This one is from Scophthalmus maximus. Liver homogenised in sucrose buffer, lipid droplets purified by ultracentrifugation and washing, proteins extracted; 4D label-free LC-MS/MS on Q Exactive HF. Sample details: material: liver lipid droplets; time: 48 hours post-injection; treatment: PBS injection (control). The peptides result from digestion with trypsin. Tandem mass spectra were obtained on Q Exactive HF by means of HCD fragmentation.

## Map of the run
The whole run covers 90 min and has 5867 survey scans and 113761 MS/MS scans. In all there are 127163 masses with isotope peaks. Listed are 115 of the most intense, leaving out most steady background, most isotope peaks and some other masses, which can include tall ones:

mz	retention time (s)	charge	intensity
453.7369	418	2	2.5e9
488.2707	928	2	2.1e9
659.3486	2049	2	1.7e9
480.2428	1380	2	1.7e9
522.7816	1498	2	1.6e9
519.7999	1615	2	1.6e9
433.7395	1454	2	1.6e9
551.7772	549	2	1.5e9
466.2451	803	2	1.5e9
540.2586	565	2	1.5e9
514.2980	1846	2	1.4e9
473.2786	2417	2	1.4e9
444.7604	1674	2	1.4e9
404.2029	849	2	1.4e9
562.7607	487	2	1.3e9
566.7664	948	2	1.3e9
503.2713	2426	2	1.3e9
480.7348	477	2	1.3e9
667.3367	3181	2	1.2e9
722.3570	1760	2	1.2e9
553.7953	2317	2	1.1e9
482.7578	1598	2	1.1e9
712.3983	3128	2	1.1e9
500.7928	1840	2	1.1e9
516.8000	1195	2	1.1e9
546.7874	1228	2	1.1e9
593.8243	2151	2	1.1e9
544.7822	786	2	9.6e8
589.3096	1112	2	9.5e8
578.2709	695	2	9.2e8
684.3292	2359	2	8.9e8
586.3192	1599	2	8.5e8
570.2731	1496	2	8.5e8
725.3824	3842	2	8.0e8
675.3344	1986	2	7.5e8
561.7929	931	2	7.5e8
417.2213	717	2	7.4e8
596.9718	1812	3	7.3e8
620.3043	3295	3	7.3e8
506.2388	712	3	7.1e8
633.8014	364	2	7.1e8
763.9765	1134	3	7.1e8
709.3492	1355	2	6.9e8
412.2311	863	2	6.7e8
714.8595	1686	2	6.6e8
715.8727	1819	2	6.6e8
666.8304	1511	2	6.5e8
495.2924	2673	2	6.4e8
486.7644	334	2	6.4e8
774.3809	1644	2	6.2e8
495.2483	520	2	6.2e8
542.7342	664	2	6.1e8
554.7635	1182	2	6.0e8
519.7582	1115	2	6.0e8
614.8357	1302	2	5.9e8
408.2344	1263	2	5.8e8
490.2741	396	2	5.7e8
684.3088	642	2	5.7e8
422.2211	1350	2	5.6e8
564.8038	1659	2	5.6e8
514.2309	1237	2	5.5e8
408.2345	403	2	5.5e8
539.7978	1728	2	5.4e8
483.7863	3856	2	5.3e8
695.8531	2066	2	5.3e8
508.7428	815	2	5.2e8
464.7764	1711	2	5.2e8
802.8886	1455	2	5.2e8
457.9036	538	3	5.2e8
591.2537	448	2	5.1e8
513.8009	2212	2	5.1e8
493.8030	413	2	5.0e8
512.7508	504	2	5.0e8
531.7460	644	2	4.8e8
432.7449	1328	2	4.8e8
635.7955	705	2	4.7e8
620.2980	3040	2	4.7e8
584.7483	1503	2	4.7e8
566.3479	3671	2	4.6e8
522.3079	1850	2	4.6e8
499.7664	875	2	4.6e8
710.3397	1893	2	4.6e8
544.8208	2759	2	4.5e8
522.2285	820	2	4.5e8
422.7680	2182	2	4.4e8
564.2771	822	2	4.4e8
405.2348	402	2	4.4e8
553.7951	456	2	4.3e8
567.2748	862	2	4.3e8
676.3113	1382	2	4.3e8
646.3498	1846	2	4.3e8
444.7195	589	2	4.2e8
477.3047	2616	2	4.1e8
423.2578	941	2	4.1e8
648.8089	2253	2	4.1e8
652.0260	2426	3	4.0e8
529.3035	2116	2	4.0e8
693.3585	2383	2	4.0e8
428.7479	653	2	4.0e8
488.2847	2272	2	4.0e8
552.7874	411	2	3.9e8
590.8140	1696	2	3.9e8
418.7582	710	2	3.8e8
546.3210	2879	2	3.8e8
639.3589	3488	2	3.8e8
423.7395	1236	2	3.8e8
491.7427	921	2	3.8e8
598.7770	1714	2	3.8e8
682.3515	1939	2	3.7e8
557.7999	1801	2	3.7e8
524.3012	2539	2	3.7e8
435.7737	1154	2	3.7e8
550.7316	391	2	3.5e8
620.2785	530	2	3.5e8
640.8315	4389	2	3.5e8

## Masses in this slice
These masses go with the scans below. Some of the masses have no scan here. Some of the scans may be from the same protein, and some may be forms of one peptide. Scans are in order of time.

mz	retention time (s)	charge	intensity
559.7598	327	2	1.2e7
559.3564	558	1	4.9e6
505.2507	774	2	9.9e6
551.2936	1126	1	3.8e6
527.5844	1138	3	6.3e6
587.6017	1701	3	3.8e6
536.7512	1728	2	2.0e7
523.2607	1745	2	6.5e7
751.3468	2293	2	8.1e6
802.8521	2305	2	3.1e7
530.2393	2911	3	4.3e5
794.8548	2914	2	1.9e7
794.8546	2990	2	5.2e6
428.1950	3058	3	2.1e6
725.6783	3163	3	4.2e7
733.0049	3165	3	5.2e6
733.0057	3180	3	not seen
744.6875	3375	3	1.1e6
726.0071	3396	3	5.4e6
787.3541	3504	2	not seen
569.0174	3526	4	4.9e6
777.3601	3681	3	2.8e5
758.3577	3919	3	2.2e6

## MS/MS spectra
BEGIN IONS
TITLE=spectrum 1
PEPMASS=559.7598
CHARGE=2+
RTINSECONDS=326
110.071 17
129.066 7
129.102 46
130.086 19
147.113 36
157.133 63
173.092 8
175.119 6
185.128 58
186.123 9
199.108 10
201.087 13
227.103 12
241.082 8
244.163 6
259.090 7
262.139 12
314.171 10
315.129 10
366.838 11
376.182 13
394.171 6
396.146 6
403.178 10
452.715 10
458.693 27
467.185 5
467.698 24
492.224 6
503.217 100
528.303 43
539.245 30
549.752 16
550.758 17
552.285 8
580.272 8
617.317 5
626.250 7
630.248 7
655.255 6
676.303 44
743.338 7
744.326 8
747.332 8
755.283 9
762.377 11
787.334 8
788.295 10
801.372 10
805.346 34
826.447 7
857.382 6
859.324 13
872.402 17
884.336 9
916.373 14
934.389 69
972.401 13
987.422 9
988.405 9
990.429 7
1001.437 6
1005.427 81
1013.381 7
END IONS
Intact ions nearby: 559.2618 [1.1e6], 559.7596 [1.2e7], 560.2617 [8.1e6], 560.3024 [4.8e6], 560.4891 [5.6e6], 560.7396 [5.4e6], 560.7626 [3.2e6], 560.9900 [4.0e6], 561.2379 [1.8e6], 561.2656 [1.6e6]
Candidate sequences:
#1 IAEEHYNDK [99%]
Protein: Endoplasmin (hsp90b1, A0A2U9BVA6)
Fragment annotation: 503.217 (y(8)++) | 1005.427 (y(8)) | 934.389 (y(7)) | 157.133 (a(2)) | 185.128 (b(2)) | 129.102 (y(1)-H2O) | 676.303 (y(5)) | 147.113 (y(1)) | 805.346 (y(6)) | 539.245 (y(4)) | 458.693 (y(7)-H2O++) | 467.698 (y(7)++) | 130.086 (y(1)-NH3) | 550.758 (precursor-H2O++) | 110.071 (immonium H) | 916.373 (y(7)-H2O) | 376.182 (y(3)) | 972.401 (b(8)) | 201.087 (int(AE)) | 262.139 (y(2)) | 403.178 (y(6)++) | 314.171 (b(3)) | 988.405 (y(8)-NH3) | 987.422 (y(8)-H2O) | 580.272 (b(5)) | 241.082 (int(EE-H2O)) | 787.334 (y(6)-H2O) | 173.092 (int(AE-CO)) | 259.090 (int(EE)) | 743.338 (b(6)) | 394.171 (y(6)-H2O++) | 857.382 (b(7)) | 467.185 (int(AEEH))
Probably mixed in: GSHSQEEEEQPEAGGC[Carbamidomethyl]THAAK (4+, m/z 560.49): 626.250 (b(6)) | 801.372 (y(8)) | 872.402 (y(9)) | 884.336 (b(8)) | 1013.381 (b(9))

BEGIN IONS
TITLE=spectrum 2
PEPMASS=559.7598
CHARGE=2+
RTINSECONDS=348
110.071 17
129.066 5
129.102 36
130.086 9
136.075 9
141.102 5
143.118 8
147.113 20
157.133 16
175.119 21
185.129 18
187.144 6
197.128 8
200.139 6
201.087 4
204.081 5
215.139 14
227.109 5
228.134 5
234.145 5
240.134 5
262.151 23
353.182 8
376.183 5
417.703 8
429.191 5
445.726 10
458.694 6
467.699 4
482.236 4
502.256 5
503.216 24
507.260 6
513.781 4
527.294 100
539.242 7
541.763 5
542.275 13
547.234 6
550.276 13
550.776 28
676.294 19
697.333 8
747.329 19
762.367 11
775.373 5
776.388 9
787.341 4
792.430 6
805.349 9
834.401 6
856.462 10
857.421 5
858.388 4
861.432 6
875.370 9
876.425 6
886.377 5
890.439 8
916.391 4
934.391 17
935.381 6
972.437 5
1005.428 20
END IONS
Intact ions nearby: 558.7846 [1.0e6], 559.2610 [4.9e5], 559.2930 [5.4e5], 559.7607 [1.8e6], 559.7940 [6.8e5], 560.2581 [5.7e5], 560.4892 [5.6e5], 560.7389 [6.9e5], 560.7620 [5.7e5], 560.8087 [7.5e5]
Same precursor as scan 1 and at about the same time. The peaks in common include that scan's y(1), y(3), y(4), y(6), y(7), y(7)++, y(8) and y(8)++.
Candidate sequences:
#1 IAEEHYNDK [99%]
Protein: Endoplasmin (hsp90b1, A0A2U9BVA6)
Fragment annotation: 129.102 (y(1)-H2O) | 503.216 (y(8)++) | 147.113 (y(1)) | 1005.428 (y(8)) | 185.129 (b(2)) | 934.391 (y(7)) | 110.071 (immonium H) | 157.133 (a(2)) | 130.086 (y(1)-NH3) | 805.349 (y(6)) | 136.075 (immonium Y) | 539.242 (y(4)) | 458.694 (y(7)-H2O++) | 376.183 (y(3)) | 429.191 (b(7)++) | 787.341 (y(6)-H2O) | 467.699 (y(7)++)

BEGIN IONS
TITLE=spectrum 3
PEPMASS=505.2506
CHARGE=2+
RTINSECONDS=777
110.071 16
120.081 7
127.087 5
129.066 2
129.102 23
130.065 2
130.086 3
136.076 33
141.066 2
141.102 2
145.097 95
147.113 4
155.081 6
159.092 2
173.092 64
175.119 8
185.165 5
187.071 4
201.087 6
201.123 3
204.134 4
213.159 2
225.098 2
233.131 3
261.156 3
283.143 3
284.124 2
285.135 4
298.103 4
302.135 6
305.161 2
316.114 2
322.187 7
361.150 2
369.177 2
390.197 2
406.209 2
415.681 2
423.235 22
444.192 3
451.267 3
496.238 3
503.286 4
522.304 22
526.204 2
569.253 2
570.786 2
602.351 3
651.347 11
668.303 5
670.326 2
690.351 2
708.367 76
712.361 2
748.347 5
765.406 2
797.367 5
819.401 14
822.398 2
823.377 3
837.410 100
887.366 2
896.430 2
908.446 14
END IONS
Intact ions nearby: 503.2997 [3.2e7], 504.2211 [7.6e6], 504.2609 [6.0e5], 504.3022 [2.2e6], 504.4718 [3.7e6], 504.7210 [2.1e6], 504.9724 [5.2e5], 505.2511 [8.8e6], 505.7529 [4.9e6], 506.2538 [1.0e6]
Candidate sequences:
#1 TAEGEVTFR [99%]
Protein: Endoplasmin (hsp90b1, A0A2U9BVA6)
Fragment annotation: 837.410 (y(7)) | 145.097 (a(2)) | 708.367 (y(6)) | 173.092 (b(2)) | 522.304 (y(4)) | 423.235 (y(3)) | 908.446 (y(8)) | 819.401 (y(7)-H2O) | 651.347 (y(5)) | 175.119 (y(1)) | 322.187 (y(2)) | 120.081 (immonium F) | 201.087 (int(AE)) | 155.081 (b(2)-H2O) | 302.135 (b(3)) | 187.071 (int(EG)) | 298.103 (int(EGE-H2O)) | 201.123 (int(VT)) | 284.124 (b(3)-H2O) | 569.253 (b(6)-H2O) | 406.209 (y(3)-NH3) | 305.161 (y(2)-NH3) | 316.114 (int(EGE)) | 690.351 (y(6)-H2O)

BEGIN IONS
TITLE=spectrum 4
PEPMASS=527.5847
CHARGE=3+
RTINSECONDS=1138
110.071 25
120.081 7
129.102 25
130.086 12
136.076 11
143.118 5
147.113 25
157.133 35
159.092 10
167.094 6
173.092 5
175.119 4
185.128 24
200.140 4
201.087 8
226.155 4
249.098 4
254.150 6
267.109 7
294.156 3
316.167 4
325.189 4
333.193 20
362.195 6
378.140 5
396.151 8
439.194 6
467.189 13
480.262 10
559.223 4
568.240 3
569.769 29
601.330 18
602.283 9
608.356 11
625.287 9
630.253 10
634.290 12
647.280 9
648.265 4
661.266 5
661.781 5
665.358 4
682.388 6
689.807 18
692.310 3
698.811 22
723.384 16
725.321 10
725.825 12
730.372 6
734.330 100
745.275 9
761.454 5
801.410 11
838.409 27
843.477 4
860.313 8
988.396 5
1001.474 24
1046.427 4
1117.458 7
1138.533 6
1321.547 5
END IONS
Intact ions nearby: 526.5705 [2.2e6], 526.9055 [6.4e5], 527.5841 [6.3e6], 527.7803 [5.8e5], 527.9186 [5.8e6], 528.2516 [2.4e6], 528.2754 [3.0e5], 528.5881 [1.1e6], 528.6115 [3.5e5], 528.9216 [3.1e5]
Relative to scan 1, this peptide measures about 462.23 Da heavier. The peaks in common include that scan's b(2) and y(1). Shifted by that mass, divided by the ion's charge: scan 1's y(3) to 838.409 (y(6) here), y(4) to 1001.474 (y(7) here), y(5) to 1138.533 (y(8) here), y(6)++ to 634.290 (y(9)++ here), y(7)++ to 698.811 (y(10)++ here).
Candidate sequences:
#1 IAEEHYN[Deamidated]DKFWK [99%]
Protein: Endoplasmin (hsp90b1, A0A2U9BVA6)
Fragment annotation: 734.330 (y(11)++) | 157.133 (a(2)) | 569.769 (y(8)++) | 838.409 (y(6)) | 147.113 (y(1)) | 110.071 (immonium H) | 129.102 (y(1)-H2O) | 1001.474 (y(7)) | 185.128 (b(2)) | 698.811 (y(10)++) | 333.193 (y(2)) | 689.807 (y(10)-H2O++) | 723.384 (y(5)) | 467.189 (int(AEEH)) | 130.086 (y(1)-NH3) | 634.290 (y(9)++) | 136.076 (immonium Y) | 608.356 (y(4)) | 159.092 (immonium W) | 480.262 (y(3)) | 725.321 (b(6)-H2O) | 625.287 (y(9)-H2O++) | 201.087 (int(AE)) | 396.151 (int(EEH)) | 267.109 (int(EH)) | 120.081 (immonium F) | 1138.533 (y(8)) | 362.195 (y(5)++) | 378.140 (int(EEH-H2O)) | 173.092 (int(AE-CO)) | 249.098 (int(EH-H2O)) | 316.167 (y(2)-NH3)

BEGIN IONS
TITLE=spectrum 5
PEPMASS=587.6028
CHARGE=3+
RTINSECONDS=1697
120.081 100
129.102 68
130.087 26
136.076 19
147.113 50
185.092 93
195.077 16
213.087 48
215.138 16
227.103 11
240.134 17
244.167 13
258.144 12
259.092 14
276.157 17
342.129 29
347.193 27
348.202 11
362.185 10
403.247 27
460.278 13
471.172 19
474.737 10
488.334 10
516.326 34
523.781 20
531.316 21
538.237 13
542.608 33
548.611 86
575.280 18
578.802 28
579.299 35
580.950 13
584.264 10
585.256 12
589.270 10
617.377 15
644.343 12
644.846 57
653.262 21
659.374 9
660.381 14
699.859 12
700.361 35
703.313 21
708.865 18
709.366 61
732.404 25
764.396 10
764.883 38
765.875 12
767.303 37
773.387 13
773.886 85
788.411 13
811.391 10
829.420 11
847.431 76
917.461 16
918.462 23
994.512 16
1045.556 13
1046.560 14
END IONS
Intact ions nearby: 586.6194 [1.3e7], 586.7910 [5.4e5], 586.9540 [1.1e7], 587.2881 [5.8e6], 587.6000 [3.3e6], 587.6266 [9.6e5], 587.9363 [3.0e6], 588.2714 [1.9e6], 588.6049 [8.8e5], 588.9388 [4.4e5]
Candidate sequences:
#1 RVFITDDFNDM[Oxidation]M[Oxidation]PK [99%]
Protein: Endoplasmin (hsp90b1, A0A2U9BVA6)
Fragment annotation: 120.081 (b(2)-NH3++) | 847.431 (b(7)) | 129.102 (y(1)-H2O) | 147.113 (y(1)) | 767.303 (y(6)) | 516.326 (b(4)) | 403.247 (b(3)) | 130.087 (y(1)-NH3) | 732.404 (b(6)) | 653.262 (y(5)) | 703.313 (y(6)-CH4SO) | 994.512 (b(8)) | 617.377 (b(5)) | 538.237 (y(4)) | 244.167 (y(2)) | 829.420 (b(7)-H2O) | 589.270 (y(5)-CH4SO) | 488.334 (a(4))
Probably mixed in: DPEEIEKEEQALAEK (3+, m/z 586.62): 213.087 (b(2)) | 276.157 (y(2)) | 342.129 (b(3)) | 347.193 (y(3)) | 460.278 (y(4)) | 471.172 (b(4)) | 531.316 (y(5)) | 659.374 (y(6)) | 788.411 (y(7)) | 917.461 (y(8)) | 1045.556 (y(9))

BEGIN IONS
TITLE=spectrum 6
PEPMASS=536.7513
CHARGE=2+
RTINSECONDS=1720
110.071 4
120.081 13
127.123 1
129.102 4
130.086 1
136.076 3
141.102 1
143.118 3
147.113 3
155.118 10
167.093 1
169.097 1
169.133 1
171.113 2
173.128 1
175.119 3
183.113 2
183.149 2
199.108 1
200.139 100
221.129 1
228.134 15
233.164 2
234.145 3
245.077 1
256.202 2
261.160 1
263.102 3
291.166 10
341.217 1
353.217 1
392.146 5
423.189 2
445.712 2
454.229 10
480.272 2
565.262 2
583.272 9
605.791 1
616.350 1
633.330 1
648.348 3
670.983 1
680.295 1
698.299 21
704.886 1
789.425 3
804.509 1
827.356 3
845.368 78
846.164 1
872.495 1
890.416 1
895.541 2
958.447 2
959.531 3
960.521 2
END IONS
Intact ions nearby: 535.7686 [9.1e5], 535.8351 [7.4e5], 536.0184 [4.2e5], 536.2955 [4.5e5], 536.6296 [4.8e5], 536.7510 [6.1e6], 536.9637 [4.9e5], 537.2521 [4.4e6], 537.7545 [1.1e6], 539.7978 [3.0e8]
Candidate sequences:
#1 [Carbamidomethyl]-GLFDEYGSK [80%]
Protein: Endoplasmin (hsp90b1, A0A2U9BVA6), if the peptide is right
Fragment annotation: 200.139 (a(2)) | 845.368 (y(7)) | 698.299 (y(6)) | 228.134 (b(2)) | 120.081 (immonium F) | 454.229 (y(4)) | 291.166 (y(3)) | 583.272 (y(5)) | 392.146 (int(FDE)) | 129.102 (y(1)-H2O) | 827.356 (y(7)-H2O) | 147.113 (y(1)) | 136.076 (immonium Y) | 234.145 (y(2)) | 263.102 (int(FD)) | 423.189 (y(7)++) | 233.164 (int(LF-CO)) | 958.447 (y(8)) | 565.262 (y(5)-H2O) | 130.086 (y(1)-NH3) | 680.295 (y(6)-H2O) | 261.160 (int(LF)) | 245.077 (int(DE))

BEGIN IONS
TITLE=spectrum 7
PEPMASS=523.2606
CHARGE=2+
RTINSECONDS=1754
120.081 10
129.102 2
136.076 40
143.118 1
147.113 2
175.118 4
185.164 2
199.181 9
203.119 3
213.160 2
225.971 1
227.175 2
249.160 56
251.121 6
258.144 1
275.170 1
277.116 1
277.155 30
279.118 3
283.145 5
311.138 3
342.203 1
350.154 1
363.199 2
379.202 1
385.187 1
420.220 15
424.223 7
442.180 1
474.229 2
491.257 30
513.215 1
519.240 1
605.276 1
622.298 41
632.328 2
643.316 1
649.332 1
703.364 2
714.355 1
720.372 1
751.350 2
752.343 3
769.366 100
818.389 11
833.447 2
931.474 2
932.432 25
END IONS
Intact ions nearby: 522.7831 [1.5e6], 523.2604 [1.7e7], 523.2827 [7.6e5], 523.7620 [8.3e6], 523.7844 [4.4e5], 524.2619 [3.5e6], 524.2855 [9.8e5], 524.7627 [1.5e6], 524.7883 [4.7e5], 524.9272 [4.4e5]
Candidate sequences:
#1 IYFMAGTSR [99%]
Protein: Endoplasmin (hsp90b1, A0A2U9BVA6)
Fragment annotation: 769.366 (y(7)) | 249.160 (a(2)) | 622.298 (y(6)) | 136.076 (immonium Y) | 277.155 (b(2)) | 491.257 (y(5)) | 932.432 (y(8)) | 420.220 (y(4)) | 120.081 (immonium F) | 424.223 (b(3)) | 251.121 (int(FM-CO)) | 283.145 (int(YF-CO)) | 175.118 (y(1)) | 311.138 (int(YF)) | 279.118 (int(FM)) | 752.343 (y(7)-NH3) | 474.229 (y(5)-NH3) | 363.199 (y(3)) | 751.350 (y(7)-H2O) | 513.215 (int(YFMA)) | 442.180 (int(YFM)) | 350.154 (int(FMA)) | 605.276 (y(6)-NH3) | 385.187 (y(7)++)
Probably mixed in: LLDALEDQK (2+, m/z 522.78): 147.113 (y(1)) | 227.175 (b(2)) | 275.170 (y(2)) | 342.203 (b(3)) | 519.240 (y(4)) | 632.328 (y(5)) | 703.364 (y(6)) | 818.389 (y(7)) | 931.474 (y(8))

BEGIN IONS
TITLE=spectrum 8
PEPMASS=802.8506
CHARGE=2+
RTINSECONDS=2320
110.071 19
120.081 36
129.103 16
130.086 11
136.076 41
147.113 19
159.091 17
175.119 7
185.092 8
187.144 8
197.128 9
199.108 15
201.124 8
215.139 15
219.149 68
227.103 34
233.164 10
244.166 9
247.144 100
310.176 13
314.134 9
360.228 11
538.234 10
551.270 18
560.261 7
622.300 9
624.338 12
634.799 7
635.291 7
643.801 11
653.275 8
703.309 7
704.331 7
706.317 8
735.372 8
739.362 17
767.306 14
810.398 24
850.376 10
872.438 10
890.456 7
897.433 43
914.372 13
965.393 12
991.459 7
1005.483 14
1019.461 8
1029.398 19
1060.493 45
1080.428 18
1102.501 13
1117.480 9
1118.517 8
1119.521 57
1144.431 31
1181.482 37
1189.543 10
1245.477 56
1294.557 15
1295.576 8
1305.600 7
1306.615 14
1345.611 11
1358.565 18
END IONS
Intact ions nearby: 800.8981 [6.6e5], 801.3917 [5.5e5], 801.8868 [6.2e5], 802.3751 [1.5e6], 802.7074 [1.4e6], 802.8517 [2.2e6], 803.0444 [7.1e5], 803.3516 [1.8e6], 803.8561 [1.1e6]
Compared with scan 5, the neutral mass is about 156.10 Da lighter. Recurring here: scan 5's y(1), y(2), y(4) and y(6). Moved by the same mass: scan 5's b(3) to 247.144 (b(2) here), b(4) to 360.228 (b(3) here).
Candidate sequences:
#1 VFITDDFNDM[Oxidation]M[Oxidation]PK [99%]
Protein: Endoplasmin (hsp90b1, A0A2U9BVA6)
Fragment annotation: 247.144 (b(2)) | 219.149 (a(2)) | 1245.477 (y(10)) | 1181.482 (y(10)-CH4SO) | 120.081 (immonium F) | 1144.431 (y(9)) | 147.113 (y(1)) | 1029.398 (y(8)) | 1358.565 (y(11)) | 1080.428 (y(9)-CH4SO) | 129.103 (y(1)-H2O) | 1294.557 (y(11)-CH4SO) | 767.306 (y(6)) | 914.372 (y(7)) | 360.228 (b(3)) | 130.086 (y(1)-NH3) | 538.234 (y(4)) | 850.376 (y(7)-CH4SO) | 244.166 (y(2)) | 703.309 (y(6)-CH4SO)
Probably mixed in: GAWVHPEIDNPEYSADSNIYK (3+, m/z 802.37): 310.176 (y(2)) | 551.270 (b(5)) | 624.338 (y(5)) | 739.362 (y(6)) | 810.398 (y(7)) | 890.456 (b(8)) | 897.433 (y(8)) | 1005.483 (b(9)) | 1060.493 (y(9)) | 1119.521 (b(10)) | 1189.543 (y(10)) | 1345.611 (b(12))

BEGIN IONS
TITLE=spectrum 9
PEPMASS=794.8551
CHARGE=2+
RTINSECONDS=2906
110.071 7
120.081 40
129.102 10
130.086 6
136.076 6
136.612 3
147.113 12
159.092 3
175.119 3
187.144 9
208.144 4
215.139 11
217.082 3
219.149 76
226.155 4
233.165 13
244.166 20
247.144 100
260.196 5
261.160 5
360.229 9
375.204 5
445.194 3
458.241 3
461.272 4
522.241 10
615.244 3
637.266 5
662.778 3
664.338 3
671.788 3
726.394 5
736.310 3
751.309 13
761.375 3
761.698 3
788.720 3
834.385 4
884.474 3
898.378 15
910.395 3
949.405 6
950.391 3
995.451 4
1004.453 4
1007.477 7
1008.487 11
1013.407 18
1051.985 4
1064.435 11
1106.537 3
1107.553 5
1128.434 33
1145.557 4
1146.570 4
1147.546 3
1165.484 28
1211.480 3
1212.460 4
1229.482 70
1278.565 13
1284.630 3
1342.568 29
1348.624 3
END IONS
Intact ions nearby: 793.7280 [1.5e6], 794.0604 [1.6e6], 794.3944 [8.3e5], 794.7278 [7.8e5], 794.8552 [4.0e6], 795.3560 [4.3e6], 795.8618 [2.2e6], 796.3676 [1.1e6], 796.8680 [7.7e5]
Relative to scan 8, the neutral mass is about 15.99 Da lighter. Shared peaks include scan 8's b(2), b(3), y(1) and y(2). Shifted by that mass: scan 8's y(4) to 522.241, y(6) to 751.309, y(7) to 898.378, y(8) to 1013.407, y(9) to 1128.434.
Candidate sequences:
#1 VFITDDFNDM[Oxidation]MPK [95%]
Protein: Endoplasmin (hsp90b1, A0A2U9BVA6)
Fragment annotation: 247.144 (b(2)) | 219.149 (a(2)) | 1229.482 (y(10)) | 120.081 (immonium F) | 1128.434 (y(9)) | 1342.568 (y(11)) | 1165.484 (y(10)-CH4SO) | 244.166 (y(2)) | 1013.407 (y(8)) | 898.378 (y(7)) | 1278.565 (y(11)-CH4SO) | 233.165 (int(FI-CO)) | 751.309 (y(6)) | 147.113 (y(1)) | 215.139 (int(IT)) | 1064.435 (y(9)-CH4SO) | 129.102 (y(1)-H2O) | 522.241 (y(4)) | 187.144 (int(IT-CO)) | 360.229 (b(3)) | 949.405 (y(8)-CH4SO) | 130.086 (y(1)-NH3) | 637.266 (y(5)) | 261.160 (int(FI)) | 375.204 (y(3)) | 1212.460 (y(10)-NH3) | 461.272 (b(4)) | 834.385 (y(7)-CH4SO) | 226.155 (y(2)-H2O) | 1211.480 (y(10)-H2O) | 662.778 (y(11)-H2O++) | 671.788 (y(11)++) | 615.244 (y(10)++) | 458.241 (y(4)-CH4SO) | 217.082 (int(TD)) | 736.310 (y(12)-H2O++) | 445.194 (int(ITDD))

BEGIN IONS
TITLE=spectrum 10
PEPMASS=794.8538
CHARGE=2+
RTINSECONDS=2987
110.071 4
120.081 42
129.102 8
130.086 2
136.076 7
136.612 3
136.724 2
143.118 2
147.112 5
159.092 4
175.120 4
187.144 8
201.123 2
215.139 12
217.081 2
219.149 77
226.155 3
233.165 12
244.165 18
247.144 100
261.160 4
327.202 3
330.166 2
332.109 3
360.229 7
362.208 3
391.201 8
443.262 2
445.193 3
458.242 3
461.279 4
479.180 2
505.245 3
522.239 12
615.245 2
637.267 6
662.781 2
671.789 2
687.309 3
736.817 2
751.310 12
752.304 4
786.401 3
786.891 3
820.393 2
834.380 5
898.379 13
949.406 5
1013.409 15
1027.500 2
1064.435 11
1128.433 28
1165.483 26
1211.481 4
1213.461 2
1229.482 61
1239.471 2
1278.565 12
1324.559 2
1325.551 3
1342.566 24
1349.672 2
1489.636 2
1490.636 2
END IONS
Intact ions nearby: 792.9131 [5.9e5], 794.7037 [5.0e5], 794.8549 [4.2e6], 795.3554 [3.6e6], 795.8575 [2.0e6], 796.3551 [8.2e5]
Same precursor as scan 9. A modification may sit on another residue here, which would move the fragments between the two sites. Recurring here: that scan's y(6), y(7), y(8), y(9), y(10), y(10)++, y(11) and y(11)++.
Candidate sequences:
#1 VFITDDFNDMM[Oxidation]PK [95%]
Protein: Endoplasmin (hsp90b1, A0A2U9BVA6)
Fragment annotation: 247.144 (b(2)) | 219.149 (a(2)) | 1229.482 (y(10)) | 120.081 (immonium F) | 1128.433 (y(9)) | 1165.483 (y(10)-CH4SO) | 1342.566 (y(11)) | 244.165 (y(2)) | 1013.409 (y(8)) | 898.379 (y(7)) | 1278.565 (y(11)-CH4SO) | 522.239 (y(4)) | 215.139 (int(IT)) | 233.165 (int(FI-CO)) | 751.310 (y(6)) | 1064.435 (y(9)-CH4SO) | 187.144 (int(IT-CO)) | 391.201 (y(3)) | 129.102 (y(1)-H2O) | 360.229 (b(3)) | 637.267 (y(5)) | 147.112 (y(1)) | 834.380 (y(7)-CH4SO) | 949.406 (y(8)-CH4SO) | 461.279 (b(4)) | 1211.481 (y(10)-H2O) | 261.160 (int(FI)) | 332.109 (int(TDD)) | 687.309 (y(6)-CH4SO) | 226.155 (y(2)-H2O) | 445.193 (int(ITDD)) | 458.242 (y(4)-CH4SO) | 362.208 (int(FIT)) | 327.202 (y(3)-CH4SO) | 1325.551 (y(11)-NH3) | 217.081 (int(TD)) | 615.245 (y(10)++) | 662.781 (y(11)-H2O++) | 671.789 (y(11)++) | 1490.636 (y(12) 13C) | 820.393 (b(7)-H2O) | 330.166 (int(ITD)) | 130.086 (y(1)-NH3) | 1324.559 (y(11)-H2O) | 479.180 (int(TDDF)) | 443.262 (b(4)-H2O) | 1489.636 (y(12))

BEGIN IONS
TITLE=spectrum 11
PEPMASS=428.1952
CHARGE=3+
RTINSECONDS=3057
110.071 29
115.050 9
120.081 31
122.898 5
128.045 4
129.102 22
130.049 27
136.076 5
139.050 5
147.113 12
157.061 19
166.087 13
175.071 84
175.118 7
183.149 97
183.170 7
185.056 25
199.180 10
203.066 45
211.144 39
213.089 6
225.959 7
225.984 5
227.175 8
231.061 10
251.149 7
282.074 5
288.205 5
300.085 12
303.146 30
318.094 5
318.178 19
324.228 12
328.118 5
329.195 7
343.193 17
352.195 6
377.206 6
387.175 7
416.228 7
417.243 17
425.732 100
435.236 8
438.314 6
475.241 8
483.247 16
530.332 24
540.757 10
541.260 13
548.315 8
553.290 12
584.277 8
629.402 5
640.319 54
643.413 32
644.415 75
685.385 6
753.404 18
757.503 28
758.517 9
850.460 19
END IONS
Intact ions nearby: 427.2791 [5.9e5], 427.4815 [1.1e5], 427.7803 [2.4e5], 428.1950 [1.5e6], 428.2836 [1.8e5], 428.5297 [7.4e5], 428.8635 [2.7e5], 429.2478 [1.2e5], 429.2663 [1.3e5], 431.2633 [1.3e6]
Candidate sequences:
#1 DSDDPLSHIHF [99%]
Protein: Endoplasmin (hsp90b1, A0A2U9BVA6)
Fragment annotation: 425.732 (y(7)++) | 183.149 (int(PL-CO)) | 175.071 (a(2)) | 640.319 (y(5)) | 203.066 (b(2)) | 211.144 (int(PL)) | 120.081 (immonium F) | 303.146 (y(2)) | 110.071 (immonium H) | 185.056 (b(2)-H2O) | 850.460 (y(7)) | 753.404 (y(6)) | 483.247 (y(8)++) | 166.087 (y(1)) | 541.260 (y(9)++ 13C) | 553.290 (y(4)) | 300.085 (b(3)-H2O) | 231.061 (int(DD)) | 540.757 (y(9)++) | 435.236 (int(PLSH)) | 584.277 (y(10)++) | 475.241 (int(SHIH)) | 251.149 (int(HI)) | 416.228 (y(3)) | 377.206 (y(6)++) | 213.089 (int(DP)) | 318.094 (b(3))

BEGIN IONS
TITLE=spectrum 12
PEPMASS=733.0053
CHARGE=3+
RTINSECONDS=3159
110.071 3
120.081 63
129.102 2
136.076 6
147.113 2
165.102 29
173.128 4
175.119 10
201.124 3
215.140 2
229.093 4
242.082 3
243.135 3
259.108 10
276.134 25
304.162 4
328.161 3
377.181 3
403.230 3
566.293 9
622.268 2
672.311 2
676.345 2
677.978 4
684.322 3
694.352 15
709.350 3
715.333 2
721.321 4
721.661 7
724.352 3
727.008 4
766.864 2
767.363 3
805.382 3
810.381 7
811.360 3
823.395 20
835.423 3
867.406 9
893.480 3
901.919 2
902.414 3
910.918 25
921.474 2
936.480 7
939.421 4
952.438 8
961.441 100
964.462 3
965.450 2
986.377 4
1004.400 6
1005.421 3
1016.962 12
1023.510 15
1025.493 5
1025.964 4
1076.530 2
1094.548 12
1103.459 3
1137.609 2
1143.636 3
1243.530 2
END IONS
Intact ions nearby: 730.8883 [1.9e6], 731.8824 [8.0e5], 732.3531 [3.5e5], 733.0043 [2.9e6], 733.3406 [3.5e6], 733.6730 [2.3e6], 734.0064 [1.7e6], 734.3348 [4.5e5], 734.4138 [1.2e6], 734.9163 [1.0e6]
Candidate sequences:
#1 FQTSNSDTTVASLEQYVER + a sodium ion in place of a proton (+21.982 Da) (site open) [90%]
Protein: Endoplasmin (hsp90b1, A0A2U9BVA6)
Fragment annotation: 961.441 (y(17)++) | 120.081 (immonium F) | 276.134 (b(2)) | 910.918 (y(16)++) | 823.395 (y(6)) | 1023.510 (y(8)) | 694.352 (y(5)) | 1094.548 (y(9)) | 1016.962 (y(18)-NH3++) | 259.108 (b(2)-NH3) | 175.119 (y(1)) | 867.406 (y(15)++) | 566.293 (y(4)) | 952.438 (y(17)-H2O++) | 936.480 (y(7)) | 810.381 (y(14)++) | 136.076 (immonium Y) | 1004.400 (b(9)) | 304.162 (y(2)) | 986.377 (b(9)-H2O) | 727.008 (precursor-H2O+++) | 173.128 (int(TV-CO)) | 403.230 (y(3)) | 377.181 (b(3)) | 1103.459 (b(10)) | 201.124 (int(TV)) | 243.135 (int(LE)) | 902.414 (y(16)-H2O++ 13C) | 767.363 (y(13)++ 13C) | 805.382 (y(6)-H2O) | 766.864 (y(13)++) | 215.140 (int(LE-CO)) | 1243.530 (b(12)-H2O) | 676.345 (y(5)-H2O) | 901.919 (y(16)-H2O++) | 1076.530 (y(9)-H2O)

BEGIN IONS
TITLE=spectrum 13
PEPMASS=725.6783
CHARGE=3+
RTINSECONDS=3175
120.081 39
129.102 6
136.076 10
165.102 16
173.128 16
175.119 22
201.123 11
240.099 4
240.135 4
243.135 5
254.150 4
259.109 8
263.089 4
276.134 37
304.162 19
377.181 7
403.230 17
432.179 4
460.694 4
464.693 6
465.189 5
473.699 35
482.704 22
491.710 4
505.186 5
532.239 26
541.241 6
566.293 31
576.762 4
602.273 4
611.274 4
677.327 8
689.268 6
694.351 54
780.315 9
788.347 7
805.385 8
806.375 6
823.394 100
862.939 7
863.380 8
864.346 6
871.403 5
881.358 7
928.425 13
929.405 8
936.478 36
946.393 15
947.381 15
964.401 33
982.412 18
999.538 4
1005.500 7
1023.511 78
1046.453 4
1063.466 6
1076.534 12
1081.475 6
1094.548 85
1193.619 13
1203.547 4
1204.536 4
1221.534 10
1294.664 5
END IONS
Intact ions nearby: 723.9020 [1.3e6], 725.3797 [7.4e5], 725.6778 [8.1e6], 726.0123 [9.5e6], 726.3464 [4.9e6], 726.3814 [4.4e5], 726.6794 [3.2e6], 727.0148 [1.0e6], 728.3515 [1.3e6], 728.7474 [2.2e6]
Relative to scan 12, this peptide measures about 21.98 Da lighter. Recurring here: that scan's y(2), y(3), y(4), y(5), y(6), y(7), y(8) and y(9). Shifted by that mass: that scan's b(9) to 982.412, b(10) to 1081.475.
Candidate sequences:
#1 FQTSNSDTTVASLEQYVER [99%]
Protein: Endoplasmin (hsp90b1, A0A2U9BVA6)
Fragment annotation: 823.394 (y(6)) | 1094.548 (y(9)) | 1023.511 (y(8)) | 694.351 (y(5)) | 120.081 (immonium F) | 276.134 (b(2)) | 936.478 (y(7)) | 964.401 (b(9)-H2O) | 566.293 (y(4)) | 175.119 (y(1)) | 304.162 (y(2)) | 982.412 (b(9)) | 403.230 (y(3)) | 173.128 (int(TV-CO)) | 1193.619 (y(10)) | 1076.534 (y(9)-H2O) | 201.123 (int(TV)) | 136.076 (immonium Y) | 1221.534 (b(12)-H2O) | 780.315 (b(7)) | 805.385 (y(6)-H2O) | 259.109 (b(2)-NH3) | 677.327 (y(5)-NH3) | 1005.500 (y(8)-H2O) | 881.358 (b(8)) | 377.181 (b(3)) | 1063.466 (b(10)-H2O) | 806.375 (y(6)-NH3) | 1081.475 (b(10)) | 243.135 (int(LE)) | 1294.664 (y(11))

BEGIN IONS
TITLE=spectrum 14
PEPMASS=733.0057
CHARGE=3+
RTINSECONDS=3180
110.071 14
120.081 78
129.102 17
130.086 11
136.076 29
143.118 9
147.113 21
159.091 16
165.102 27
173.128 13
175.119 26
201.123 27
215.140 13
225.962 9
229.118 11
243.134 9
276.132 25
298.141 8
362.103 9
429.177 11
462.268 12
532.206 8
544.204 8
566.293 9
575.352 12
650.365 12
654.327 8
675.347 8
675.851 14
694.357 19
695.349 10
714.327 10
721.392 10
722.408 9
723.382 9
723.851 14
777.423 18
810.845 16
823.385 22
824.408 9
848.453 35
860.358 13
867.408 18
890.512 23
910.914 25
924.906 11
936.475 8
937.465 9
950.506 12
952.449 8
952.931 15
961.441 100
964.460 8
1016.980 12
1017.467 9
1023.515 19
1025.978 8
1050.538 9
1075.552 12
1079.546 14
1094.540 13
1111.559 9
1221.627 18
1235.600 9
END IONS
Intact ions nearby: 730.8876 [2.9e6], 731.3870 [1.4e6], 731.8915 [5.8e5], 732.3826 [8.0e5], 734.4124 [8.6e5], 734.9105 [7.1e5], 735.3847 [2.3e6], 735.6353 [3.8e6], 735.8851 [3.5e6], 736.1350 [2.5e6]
The same precursor as scan 12 and at about the same time. Recurring here: scan 12's y(5), y(6), y(7), y(8), y(9), y(15)++, y(16)++ and y(17)++.
Candidate sequences:
#1 FQTSNSDTTVASLEQYVER + a sodium ion in place of a proton (+21.982 Da) (site open) [90%]
Protein: Endoplasmin (hsp90b1, A0A2U9BVA6)
Fragment annotation: 961.441 (y(17)++) | 120.081 (immonium F) | 136.076 (immonium Y) | 201.123 (int(TV)) | 175.119 (y(1)) | 910.914 (y(16)++) | 276.132 (b(2)) | 823.385 (y(6)) | 694.357 (y(5)) | 1023.515 (y(8)) | 867.408 (y(15)++) | 952.931 (y(17)-NH3++) | 1094.540 (y(9)) | 215.140 (int(LE-CO)) | 173.128 (int(TV-CO)) | 229.118 (int(VE)) | 566.293 (y(4)) | 243.134 (int(LE)) | 936.475 (y(7)) | 952.449 (y(17)-H2O++)

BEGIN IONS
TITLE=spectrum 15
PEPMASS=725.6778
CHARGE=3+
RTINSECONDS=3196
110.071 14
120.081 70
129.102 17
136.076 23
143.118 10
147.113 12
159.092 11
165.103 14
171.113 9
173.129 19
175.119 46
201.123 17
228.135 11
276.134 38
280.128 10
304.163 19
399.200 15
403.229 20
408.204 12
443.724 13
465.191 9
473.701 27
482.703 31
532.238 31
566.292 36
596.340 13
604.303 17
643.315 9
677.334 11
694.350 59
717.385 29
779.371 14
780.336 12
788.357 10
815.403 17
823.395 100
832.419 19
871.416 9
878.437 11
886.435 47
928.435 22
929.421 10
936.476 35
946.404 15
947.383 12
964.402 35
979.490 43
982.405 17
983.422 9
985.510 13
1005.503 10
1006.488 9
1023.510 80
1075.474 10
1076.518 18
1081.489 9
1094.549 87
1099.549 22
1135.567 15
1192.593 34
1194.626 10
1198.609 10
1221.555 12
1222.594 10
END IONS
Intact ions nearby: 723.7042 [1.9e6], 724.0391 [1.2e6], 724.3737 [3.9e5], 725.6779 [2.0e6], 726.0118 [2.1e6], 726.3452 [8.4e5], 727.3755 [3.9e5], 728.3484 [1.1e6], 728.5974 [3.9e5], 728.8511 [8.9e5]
Same precursor as scan 13 and at about the same time. Shared peaks include scan 13's y(2), y(3), y(4), y(5), y(6), y(7), y(8) and y(9).
Candidate sequences:
#1 FQTSNSDTTVASLEQYVER [99%]
Protein: Endoplasmin (hsp90b1, A0A2U9BVA6)
Fragment annotation: 823.395 (y(6)) | 1094.549 (y(9)) | 1023.510 (y(8)) | 120.081 (immonium F) | 694.350 (y(5)) | 175.119 (y(1)) | 276.134 (b(2)) | 566.292 (y(4)) | 936.476 (y(7)) | 964.402 (b(9)-H2O) | 136.076 (immonium Y) | 403.229 (y(3)) | 173.129 (int(TV-CO)) | 304.163 (y(2)) | 982.405 (b(9)) | 201.123 (int(TV)) | 143.118 (int(VA-CO)) | 1005.503 (y(8)-H2O) | 1006.488 (y(8)-NH3) | 171.113 (int(VA)) | 1081.489 (b(10))

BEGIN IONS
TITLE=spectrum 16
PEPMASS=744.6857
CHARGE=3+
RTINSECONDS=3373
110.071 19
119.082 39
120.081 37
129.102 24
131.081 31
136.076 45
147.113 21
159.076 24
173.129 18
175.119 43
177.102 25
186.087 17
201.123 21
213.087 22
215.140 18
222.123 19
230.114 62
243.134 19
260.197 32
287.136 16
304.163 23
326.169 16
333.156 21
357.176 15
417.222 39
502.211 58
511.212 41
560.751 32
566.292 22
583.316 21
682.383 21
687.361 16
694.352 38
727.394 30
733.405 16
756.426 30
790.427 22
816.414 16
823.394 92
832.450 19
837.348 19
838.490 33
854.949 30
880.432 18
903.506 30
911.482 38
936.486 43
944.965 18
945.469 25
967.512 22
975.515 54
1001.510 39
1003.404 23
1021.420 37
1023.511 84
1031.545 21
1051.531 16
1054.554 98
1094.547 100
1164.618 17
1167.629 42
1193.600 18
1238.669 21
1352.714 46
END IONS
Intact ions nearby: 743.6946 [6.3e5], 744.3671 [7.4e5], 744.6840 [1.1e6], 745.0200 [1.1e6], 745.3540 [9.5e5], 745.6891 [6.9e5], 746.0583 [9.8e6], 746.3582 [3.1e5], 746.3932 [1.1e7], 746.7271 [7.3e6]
Compared with scan 13, the neutral mass is about 57.02 Da heavier. Recurring here: that scan's y(1), y(2), y(4), y(5), y(6), y(7), y(8) and y(9). Moved by the same mass: scan 13's b(2) to 333.156.
Candidate sequences:
#1 [Carbamidomethyl]-FQTSNSDTTVASLEQYVER [65%]
Protein: Endoplasmin (hsp90b1, A0A2U9BVA6), if the peptide is right
Fragment annotation: 1094.547 (y(9)) | 823.394 (y(6)) | 1023.511 (y(8)) | 136.076 (immonium Y) | 175.119 (y(1)) | 936.486 (y(7)) | 694.352 (y(5)) | 120.081 (immonium F) | 1021.420 (b(9)-H2O) | 177.102 (a(1)) | 304.163 (y(2)) | 566.292 (y(4)) | 333.156 (b(2)) | 287.136 (y(2)-NH3)

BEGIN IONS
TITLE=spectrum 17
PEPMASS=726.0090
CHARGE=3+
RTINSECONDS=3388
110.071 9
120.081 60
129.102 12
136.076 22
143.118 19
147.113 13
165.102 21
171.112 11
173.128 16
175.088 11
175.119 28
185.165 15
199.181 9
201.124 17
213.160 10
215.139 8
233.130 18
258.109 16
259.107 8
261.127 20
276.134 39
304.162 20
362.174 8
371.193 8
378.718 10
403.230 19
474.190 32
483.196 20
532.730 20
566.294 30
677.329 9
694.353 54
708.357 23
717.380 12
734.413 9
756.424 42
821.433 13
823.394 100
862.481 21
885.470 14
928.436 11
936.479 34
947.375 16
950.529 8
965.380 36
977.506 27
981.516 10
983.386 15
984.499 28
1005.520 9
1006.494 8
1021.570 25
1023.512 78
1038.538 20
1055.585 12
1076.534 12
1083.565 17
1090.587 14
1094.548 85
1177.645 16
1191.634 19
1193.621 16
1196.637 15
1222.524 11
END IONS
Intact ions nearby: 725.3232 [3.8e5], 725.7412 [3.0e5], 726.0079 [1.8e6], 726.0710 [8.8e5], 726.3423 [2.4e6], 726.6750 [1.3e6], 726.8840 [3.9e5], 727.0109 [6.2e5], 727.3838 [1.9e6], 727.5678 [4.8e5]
Relative to scan 13, the neutral mass is about 0.99 Da heavier. Shared peaks include that scan's y(3), y(4), y(5), y(6), y(7), y(8), y(9) and y(10).
Candidate sequences:
#1 FQTSN[Deamidated]SDTTVASLEQYVER [85%]
Protein: Endoplasmin (hsp90b1, A0A2U9BVA6)
Fragment annotation: 823.394 (y(6)) | 1094.548 (y(9)) | 1023.512 (y(8)) | 120.081 (immonium F) | 694.353 (y(5)) | 276.134 (b(2)) | 965.380 (b(9)-H2O) | 936.479 (y(7)) | 566.294 (y(4)) | 175.119 (y(1)) | 136.076 (immonium Y) | 304.162 (y(2)) | 403.230 (y(3)) | 143.118 (int(VA-CO)) | 201.124 (int(TV)) | 258.109 (int(EQ)) | 173.128 (int(TV-CO)) | 1193.621 (y(10)) | 1076.534 (y(9)-H2O) | 1222.524 (b(12)-H2O) | 171.112 (int(VA)) | 677.329 (y(5)-NH3) | 371.193 (int(LEQ)) | 259.107 (b(2)-NH3) | 1006.494 (y(8)-NH3)

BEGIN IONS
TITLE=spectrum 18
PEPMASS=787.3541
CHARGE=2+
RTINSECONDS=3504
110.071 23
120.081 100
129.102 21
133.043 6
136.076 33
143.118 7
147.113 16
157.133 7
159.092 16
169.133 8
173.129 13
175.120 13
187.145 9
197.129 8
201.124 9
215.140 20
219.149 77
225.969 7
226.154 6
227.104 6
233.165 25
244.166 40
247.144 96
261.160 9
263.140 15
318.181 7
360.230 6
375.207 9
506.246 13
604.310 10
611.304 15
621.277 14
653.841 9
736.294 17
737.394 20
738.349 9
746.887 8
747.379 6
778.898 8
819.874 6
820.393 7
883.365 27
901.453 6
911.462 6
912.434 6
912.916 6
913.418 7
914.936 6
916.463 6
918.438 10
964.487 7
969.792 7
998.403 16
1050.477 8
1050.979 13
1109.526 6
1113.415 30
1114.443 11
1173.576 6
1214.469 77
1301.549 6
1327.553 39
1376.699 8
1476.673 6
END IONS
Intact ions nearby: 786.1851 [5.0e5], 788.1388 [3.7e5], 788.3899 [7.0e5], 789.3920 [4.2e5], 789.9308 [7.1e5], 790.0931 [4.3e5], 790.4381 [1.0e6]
Against scan 10, the neutral mass is about 15.00 Da lighter. The peaks in common include scan 10's b(2), b(3), y(1) and y(2). Shifted by that mass: scan 10's y(6) to 736.294, y(7) to 883.365, y(8) to 998.403, y(9) to 1113.415, y(10) to 1214.469.
Candidate sequences:
#1 VFITDDFN[Deamidated]DMMPK [99%]
Protein: Endoplasmin (hsp90b1, A0A2U9BVA6)
Fragment annotation: 120.081 (immonium F) | 247.144 (b(2)) | 1214.469 (y(10)) | 219.149 (a(2)) | 244.166 (y(2)) | 1327.553 (y(11)) | 1113.415 (y(9)) | 883.365 (y(7)) | 233.165 (int(FI-CO)) | 129.102 (y(1)-H2O) | 215.140 (int(IT)) | 736.294 (y(6)) | 147.113 (y(1)) | 998.403 (y(8)) | 621.277 (y(5)) | 506.246 (y(4)) | 261.160 (int(FI)) | 375.207 (y(3)) | 187.145 (int(IT-CO)) | 197.129 (int(IT-H2O)) | 820.393 (b(7)-H2O) | 360.230 (b(3)) | 226.154 (y(2)-H2O)

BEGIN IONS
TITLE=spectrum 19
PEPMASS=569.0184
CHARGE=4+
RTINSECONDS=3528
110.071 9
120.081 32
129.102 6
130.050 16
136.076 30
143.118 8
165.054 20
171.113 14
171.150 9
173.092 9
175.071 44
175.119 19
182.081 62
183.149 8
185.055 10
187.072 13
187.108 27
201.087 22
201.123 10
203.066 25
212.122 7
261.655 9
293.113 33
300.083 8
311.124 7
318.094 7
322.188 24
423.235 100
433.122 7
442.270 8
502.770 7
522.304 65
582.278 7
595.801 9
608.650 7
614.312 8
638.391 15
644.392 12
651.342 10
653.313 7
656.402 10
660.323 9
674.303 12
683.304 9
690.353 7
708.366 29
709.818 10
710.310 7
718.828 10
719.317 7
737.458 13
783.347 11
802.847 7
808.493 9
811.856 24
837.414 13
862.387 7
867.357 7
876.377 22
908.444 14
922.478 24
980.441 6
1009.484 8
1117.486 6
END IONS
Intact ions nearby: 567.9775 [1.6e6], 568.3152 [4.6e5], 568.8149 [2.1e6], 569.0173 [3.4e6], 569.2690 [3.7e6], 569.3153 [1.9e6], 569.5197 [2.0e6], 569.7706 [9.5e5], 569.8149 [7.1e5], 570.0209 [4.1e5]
Relative to scan 3, this peptide measures about 1263.56 Da heavier. Recurring here: that scan's y(1), y(2), y(3), y(4), y(5), y(6), y(7) and y(8).
Candidate sequences:
#1 DSDDPLSHIHFTAEGEVTFR [99%]
Protein: Endoplasmin (hsp90b1, A0A2U9BVA6)
Fragment annotation: 423.235 (y(3)) | 522.304 (y(4)) | 175.071 (a(2)) | 120.081 (immonium F) | 708.366 (y(6)) | 203.066 (b(2)) | 322.188 (y(2)) | 811.856 (b(15)++) | 201.087 (int(AE)) | 876.377 (b(16)++) | 175.119 (y(1)) | 908.444 (y(8)) | 187.072 (int(EG)) | 837.414 (y(7)) | 674.303 (b(12)-H2O++) | 783.347 (b(14)++) | 651.342 (y(5)) | 185.055 (b(2)-H2O) | 718.828 (b(13)++) | 709.818 (b(13)-H2O++) | 201.123 (int(LS)) | 173.092 (int(TA)) | 110.071 (immonium H) | 683.304 (b(12)++) | 261.655 (y(4)++) | 614.312 (y(16)+++) | 1009.484 (y(9)) | 300.083 (b(3)-H2O) | 867.357 (b(8)) | 212.122 (y(3)++) | 433.122 (b(4)) | 690.353 (y(6)-H2O) | 802.847 (b(15)-H2O++) | 318.094 (b(3)) | 1117.486 (b(10)) | 980.441 (b(9))

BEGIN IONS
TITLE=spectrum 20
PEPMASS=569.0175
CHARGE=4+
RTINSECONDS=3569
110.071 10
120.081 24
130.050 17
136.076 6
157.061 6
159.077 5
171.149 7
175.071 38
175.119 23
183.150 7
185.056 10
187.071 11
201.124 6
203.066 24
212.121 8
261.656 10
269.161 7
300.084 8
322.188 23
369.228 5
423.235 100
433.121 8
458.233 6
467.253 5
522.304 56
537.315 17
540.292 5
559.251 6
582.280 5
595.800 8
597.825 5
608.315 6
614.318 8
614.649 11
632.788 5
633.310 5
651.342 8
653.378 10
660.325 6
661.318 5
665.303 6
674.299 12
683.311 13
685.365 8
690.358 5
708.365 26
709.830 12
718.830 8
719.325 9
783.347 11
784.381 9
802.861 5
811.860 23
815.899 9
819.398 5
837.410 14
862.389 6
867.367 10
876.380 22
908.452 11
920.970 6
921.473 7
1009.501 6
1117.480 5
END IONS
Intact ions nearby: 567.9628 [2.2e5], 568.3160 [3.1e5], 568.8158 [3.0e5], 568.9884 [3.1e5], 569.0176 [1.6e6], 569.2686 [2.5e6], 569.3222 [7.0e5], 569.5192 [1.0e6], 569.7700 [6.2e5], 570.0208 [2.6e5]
The same precursor as scan 19. Recurring here: that scan's y(4), y(4)++, y(5), y(6), y(7), y(8), y(9) and y(16)+++.
Candidate sequences:
#1 DSDDPLSHIHFTAEGEVTFR [99%]
Protein: Endoplasmin (hsp90b1, A0A2U9BVA6)
Fragment annotation: 423.235 (y(3)) | 522.304 (y(4)) | 175.071 (a(2)) | 708.365 (y(6)) | 203.066 (b(2)) | 120.081 (immonium F) | 322.188 (y(2)) | 175.119 (y(1)) | 811.860 (b(15)++) | 876.380 (b(16)++) | 837.410 (y(7)) | 683.311 (b(12)++) | 674.299 (b(12)-H2O++) | 709.830 (b(13)-H2O++) | 908.452 (y(8)) | 614.649 (y(16)+++ 13C) | 187.071 (int(EG)) | 783.347 (b(14)++) | 185.056 (b(2)-H2O) | 110.071 (immonium H) | 261.656 (y(4)++) | 867.367 (b(16)-H2O++) | 719.325 (b(13)++ 13C) | 815.899 (y(14)++) | 651.342 (y(5)) | 433.121 (b(4)) | 212.121 (y(3)++) | 614.318 (y(16)+++) | 718.830 (b(13)++) | 300.084 (b(3)-H2O) | 921.473 (y(16)++ 13C) | 201.124 (int(LS)) | 920.970 (y(16)++) | 1009.501 (y(9)) | 559.251 (b(10)++) | 632.788 (b(11)++) | 819.398 (y(7)-H2O) | 159.077 (int(EG-CO)) | 802.861 (b(15)-H2O++) | 1117.480 (b(10)) | 690.358 (y(6)-H2O)

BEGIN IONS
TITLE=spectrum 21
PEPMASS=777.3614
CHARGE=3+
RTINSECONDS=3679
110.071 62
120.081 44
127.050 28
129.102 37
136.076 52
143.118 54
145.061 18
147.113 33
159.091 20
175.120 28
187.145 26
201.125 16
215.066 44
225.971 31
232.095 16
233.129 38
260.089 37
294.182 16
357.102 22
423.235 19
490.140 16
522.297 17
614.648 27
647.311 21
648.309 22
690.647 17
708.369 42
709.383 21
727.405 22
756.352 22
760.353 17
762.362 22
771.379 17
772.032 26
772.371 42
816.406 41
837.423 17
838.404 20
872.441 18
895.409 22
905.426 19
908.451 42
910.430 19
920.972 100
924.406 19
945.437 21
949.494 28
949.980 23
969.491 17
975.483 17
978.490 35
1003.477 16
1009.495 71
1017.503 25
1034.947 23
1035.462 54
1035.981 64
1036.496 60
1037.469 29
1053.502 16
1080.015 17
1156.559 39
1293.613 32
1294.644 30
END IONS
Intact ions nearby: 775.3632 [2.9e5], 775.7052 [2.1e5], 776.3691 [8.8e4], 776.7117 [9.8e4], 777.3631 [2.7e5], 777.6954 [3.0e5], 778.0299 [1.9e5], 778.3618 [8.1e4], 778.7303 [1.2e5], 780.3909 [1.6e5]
Compared with scan 19, this peptide measures about 57.02 Da heavier. Shared peaks include scan 19's y(1), y(3), y(4), y(6), y(7), y(8) and y(9). Shifted by that mass: that scan's b(2) to 260.089, b(4) to 490.140, b(9) to 1037.469.
Candidate sequences:
#1 [Carbamidomethyl]-DSDDPLSHIHFTAEGEVTFR [60%]
#2 D[Carbamidomethyl]SDDPLSHIHFTAEGEVTFR [10%]
The doubt is over which residue is modified.
Protein: Endoplasmin (hsp90b1, A0A2U9BVA6), if the peptide is right
Fragment annotation, assuming the first: 920.972 (y(16)++) | 1009.495 (y(9)) | 1035.981 (y(18)++) | 110.071 (immonium H) | 120.081 (immonium F) | 708.369 (y(6)) | 908.451 (y(8)) | 772.371 (y(13)++) | 1156.559 (y(10)) | 260.089 (b(2)) | 978.490 (y(17)++) | 1293.613 (y(11)) | 1037.469 (b(9)) | 175.120 (y(1)) | 357.102 (b(3)-H2O) | 945.437 (b(17)-H2O++) | 647.311 (y(11)++) | 423.235 (y(3)) | 145.061 (a(1)) | 872.441 (y(15)++) | 837.423 (y(7)) | 522.297 (y(4)) | 969.491 (y(17)-H2O++) | 232.095 (a(2)) | 490.140 (b(4)) | 201.125 (int(LS))

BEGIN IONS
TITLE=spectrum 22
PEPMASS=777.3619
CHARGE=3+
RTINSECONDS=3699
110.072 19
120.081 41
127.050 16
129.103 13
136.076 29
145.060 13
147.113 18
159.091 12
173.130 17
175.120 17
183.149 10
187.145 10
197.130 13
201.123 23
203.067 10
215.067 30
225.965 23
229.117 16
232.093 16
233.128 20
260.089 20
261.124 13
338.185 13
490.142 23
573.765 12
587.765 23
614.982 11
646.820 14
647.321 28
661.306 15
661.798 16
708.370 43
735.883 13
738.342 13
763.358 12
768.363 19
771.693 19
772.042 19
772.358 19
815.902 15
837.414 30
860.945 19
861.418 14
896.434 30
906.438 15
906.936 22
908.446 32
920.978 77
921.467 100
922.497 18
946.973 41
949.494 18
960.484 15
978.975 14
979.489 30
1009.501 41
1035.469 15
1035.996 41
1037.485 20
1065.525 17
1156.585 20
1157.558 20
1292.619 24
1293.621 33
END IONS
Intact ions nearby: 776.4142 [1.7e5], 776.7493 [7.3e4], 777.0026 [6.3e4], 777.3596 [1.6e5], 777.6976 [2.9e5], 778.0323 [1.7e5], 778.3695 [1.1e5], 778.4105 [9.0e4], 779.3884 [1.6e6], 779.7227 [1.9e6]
Candidate sequences:
#1 [Carbamidomethyl]-DSDDPLSHIHFTAEGEVTFR [40%]
#2 D[Carbamidomethyl]SDDPLSHIHFTAEGEVTFR [10%]
#3 DSDD[Carbamidomethyl]PLSHIHFTAEGEVTFR [10%]
#4 DSD[Carbamidomethyl]DPLSHIHFTAEGEVTFR [10%]
The doubt is over which residue is modified.
Protein: Endoplasmin (hsp90b1, A0A2U9BVA6), if the peptide is right
Fragment annotation, assuming the first: 920.978 (y(16)++) | 708.370 (y(6)) | 1009.501 (y(9)) | 1035.996 (y(18)++) | 120.081 (immonium F) | 1293.621 (y(11)) | 908.446 (y(8)) | 837.414 (y(7)) | 647.321 (y(11)++) | 201.123 (int(LS)) | 587.765 (b(10)++) | 490.142 (b(4)) | 1156.585 (y(10)) | 260.089 (b(2)) | 110.072 (immonium H) | 771.693 (precursor-NH3+++) | 173.130 (int(LS-CO)) | 175.120 (y(1)) | 232.093 (a(2)) | 229.117 (int(EV)) | 815.902 (y(14)++) | 661.306 (b(11)++) | 338.185 (int(LSH)) | 738.342 (b(13)-H2O++) | 145.060 (a(1)) | 203.067 (int(SD))

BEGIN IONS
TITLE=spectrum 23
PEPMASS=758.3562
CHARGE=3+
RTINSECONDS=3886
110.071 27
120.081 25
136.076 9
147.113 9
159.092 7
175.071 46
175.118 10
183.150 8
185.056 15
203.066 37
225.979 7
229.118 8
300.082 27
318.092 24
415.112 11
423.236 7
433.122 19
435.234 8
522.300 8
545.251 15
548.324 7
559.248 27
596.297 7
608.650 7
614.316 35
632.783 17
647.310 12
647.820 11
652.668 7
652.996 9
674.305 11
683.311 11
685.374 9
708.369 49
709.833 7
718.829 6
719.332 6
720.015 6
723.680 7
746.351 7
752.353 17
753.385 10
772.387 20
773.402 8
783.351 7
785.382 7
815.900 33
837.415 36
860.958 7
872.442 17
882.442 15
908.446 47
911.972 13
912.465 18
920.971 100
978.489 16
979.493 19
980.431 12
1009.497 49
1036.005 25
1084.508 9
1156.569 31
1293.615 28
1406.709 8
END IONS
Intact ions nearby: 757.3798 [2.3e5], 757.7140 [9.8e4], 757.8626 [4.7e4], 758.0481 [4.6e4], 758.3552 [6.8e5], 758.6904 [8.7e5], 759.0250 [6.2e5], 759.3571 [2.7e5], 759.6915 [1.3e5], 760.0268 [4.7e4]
Same neutral mass as scan 19, at another charge, but 6 min later. Recurring here: scan 19's b(14)++, y(1), y(3), y(4), y(6), y(7), y(8) and y(9).
Candidate sequences:
#1 DSDDPLSHIHFTAEGEVTFR [99%]
Protein: Endoplasmin (hsp90b1, A0A2U9BVA6)
Fragment annotation: 920.971 (y(16)++) | 708.369 (y(6)) | 1009.497 (y(9)) | 908.446 (y(8)) | 175.071 (a(2)) | 203.066 (b(2)) | 837.415 (y(7)) | 815.900 (y(14)++) | 1156.569 (y(10)) | 1293.615 (y(11)) | 559.248 (b(10)++) | 110.071 (immonium H) | 300.082 (b(3)-H2O) | 1036.005 (y(18)++) | 120.081 (immonium F) | 318.092 (b(3)) | 772.387 (y(13)++) | 433.122 (b(4)) | 912.465 (y(16)-NH3++) | 632.783 (b(11)++) | 872.442 (y(15)++) | 752.353 (precursor-H2O+++) | 978.489 (y(17)++) | 185.056 (b(2)-H2O) | 911.972 (y(16)-H2O++) | 980.431 (b(9)) | 647.310 (y(11)++) | 415.112 (b(4)-H2O) | 674.305 (b(12)-H2O++) | 683.311 (b(12)++) | 175.118 (y(1)) | 685.374 (int(PLSHIH)) | 1406.709 (y(12)) | 229.118 (int(EV)) | 522.300 (y(4)) | 435.234 (int(PLSH)) | 423.236 (y(3)) | 709.833 (b(13)-H2O++) | 783.351 (b(14)++) | 548.324 (int(PLSHI)) | 720.015 (y(19)+++) | 719.332 (b(13)++ 13C) | 718.829 (b(13)++)

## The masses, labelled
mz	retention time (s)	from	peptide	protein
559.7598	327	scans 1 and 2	IAEEHYNDK	hsp90b1
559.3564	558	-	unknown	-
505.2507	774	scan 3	TAEGEVTFR	hsp90b1
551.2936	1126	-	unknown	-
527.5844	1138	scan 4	IAEEHYN[Deamidated]DKFWK	hsp90b1
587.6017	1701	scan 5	RVFITDDFNDM[Oxidation]M[Oxidation]PK	hsp90b1
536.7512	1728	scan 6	[Carbamidomethyl]-GLFDEYGSK (uncertain)	hsp90b1, if the peptide is right
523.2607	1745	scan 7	IYFMAGTSR	hsp90b1
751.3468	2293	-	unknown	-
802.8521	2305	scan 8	VFITDDFNDM[Oxidation]M[Oxidation]PK	hsp90b1
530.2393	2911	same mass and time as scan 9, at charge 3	VFITDDFNDM[Oxidation]MPK	hsp90b1
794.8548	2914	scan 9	VFITDDFNDM[Oxidation]MPK	hsp90b1
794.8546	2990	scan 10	VFITDDFNDMM[Oxidation]PK	hsp90b1
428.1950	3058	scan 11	DSDDPLSHIHF	hsp90b1
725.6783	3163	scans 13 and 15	FQTSNSDTTVASLEQYVER	hsp90b1
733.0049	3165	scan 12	FQTSNSDTTVASLEQYVER with a sodium ion in place of a proton (+21.982 Da) (unlocalised)	hsp90b1
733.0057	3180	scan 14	FQTSNSDTTVASLEQYVER with a sodium ion in place of a proton (+21.982 Da) (unlocalised)	hsp90b1
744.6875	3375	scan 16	[Carbamidomethyl]-FQTSNSDTTVASLEQYVER (uncertain)	hsp90b1, if the peptide is right
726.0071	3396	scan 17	FQTSN[Deamidated]SDTTVASLEQYVER	hsp90b1
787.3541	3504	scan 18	VFITDDFN[Deamidated]DMMPK	hsp90b1
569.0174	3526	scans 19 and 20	DSDDPLSHIHFTAEGEVTFR	hsp90b1
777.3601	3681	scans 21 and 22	[Carbamidomethyl]-DSDDPLSHIHFTAEGEVTFR (uncertain)	hsp90b1, if the peptide is right
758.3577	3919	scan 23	DSDDPLSHIHFTAEGEVTFR	hsp90b1

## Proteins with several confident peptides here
- Scans 1, 2, 3, 4, 5, 7, 8, 9, 10, 11, 12, 13, 14, 15, 17, 18, 19, 20 and 23: 9 peptides of Endoplasmin (hsp90b1, A0A2U9BVA6). These scans cover residues 447-466, 497-510, 557-568, 594-612 and 620-628 of its 884 residues. Scans 6, 16, 21 and 22 may belong here too.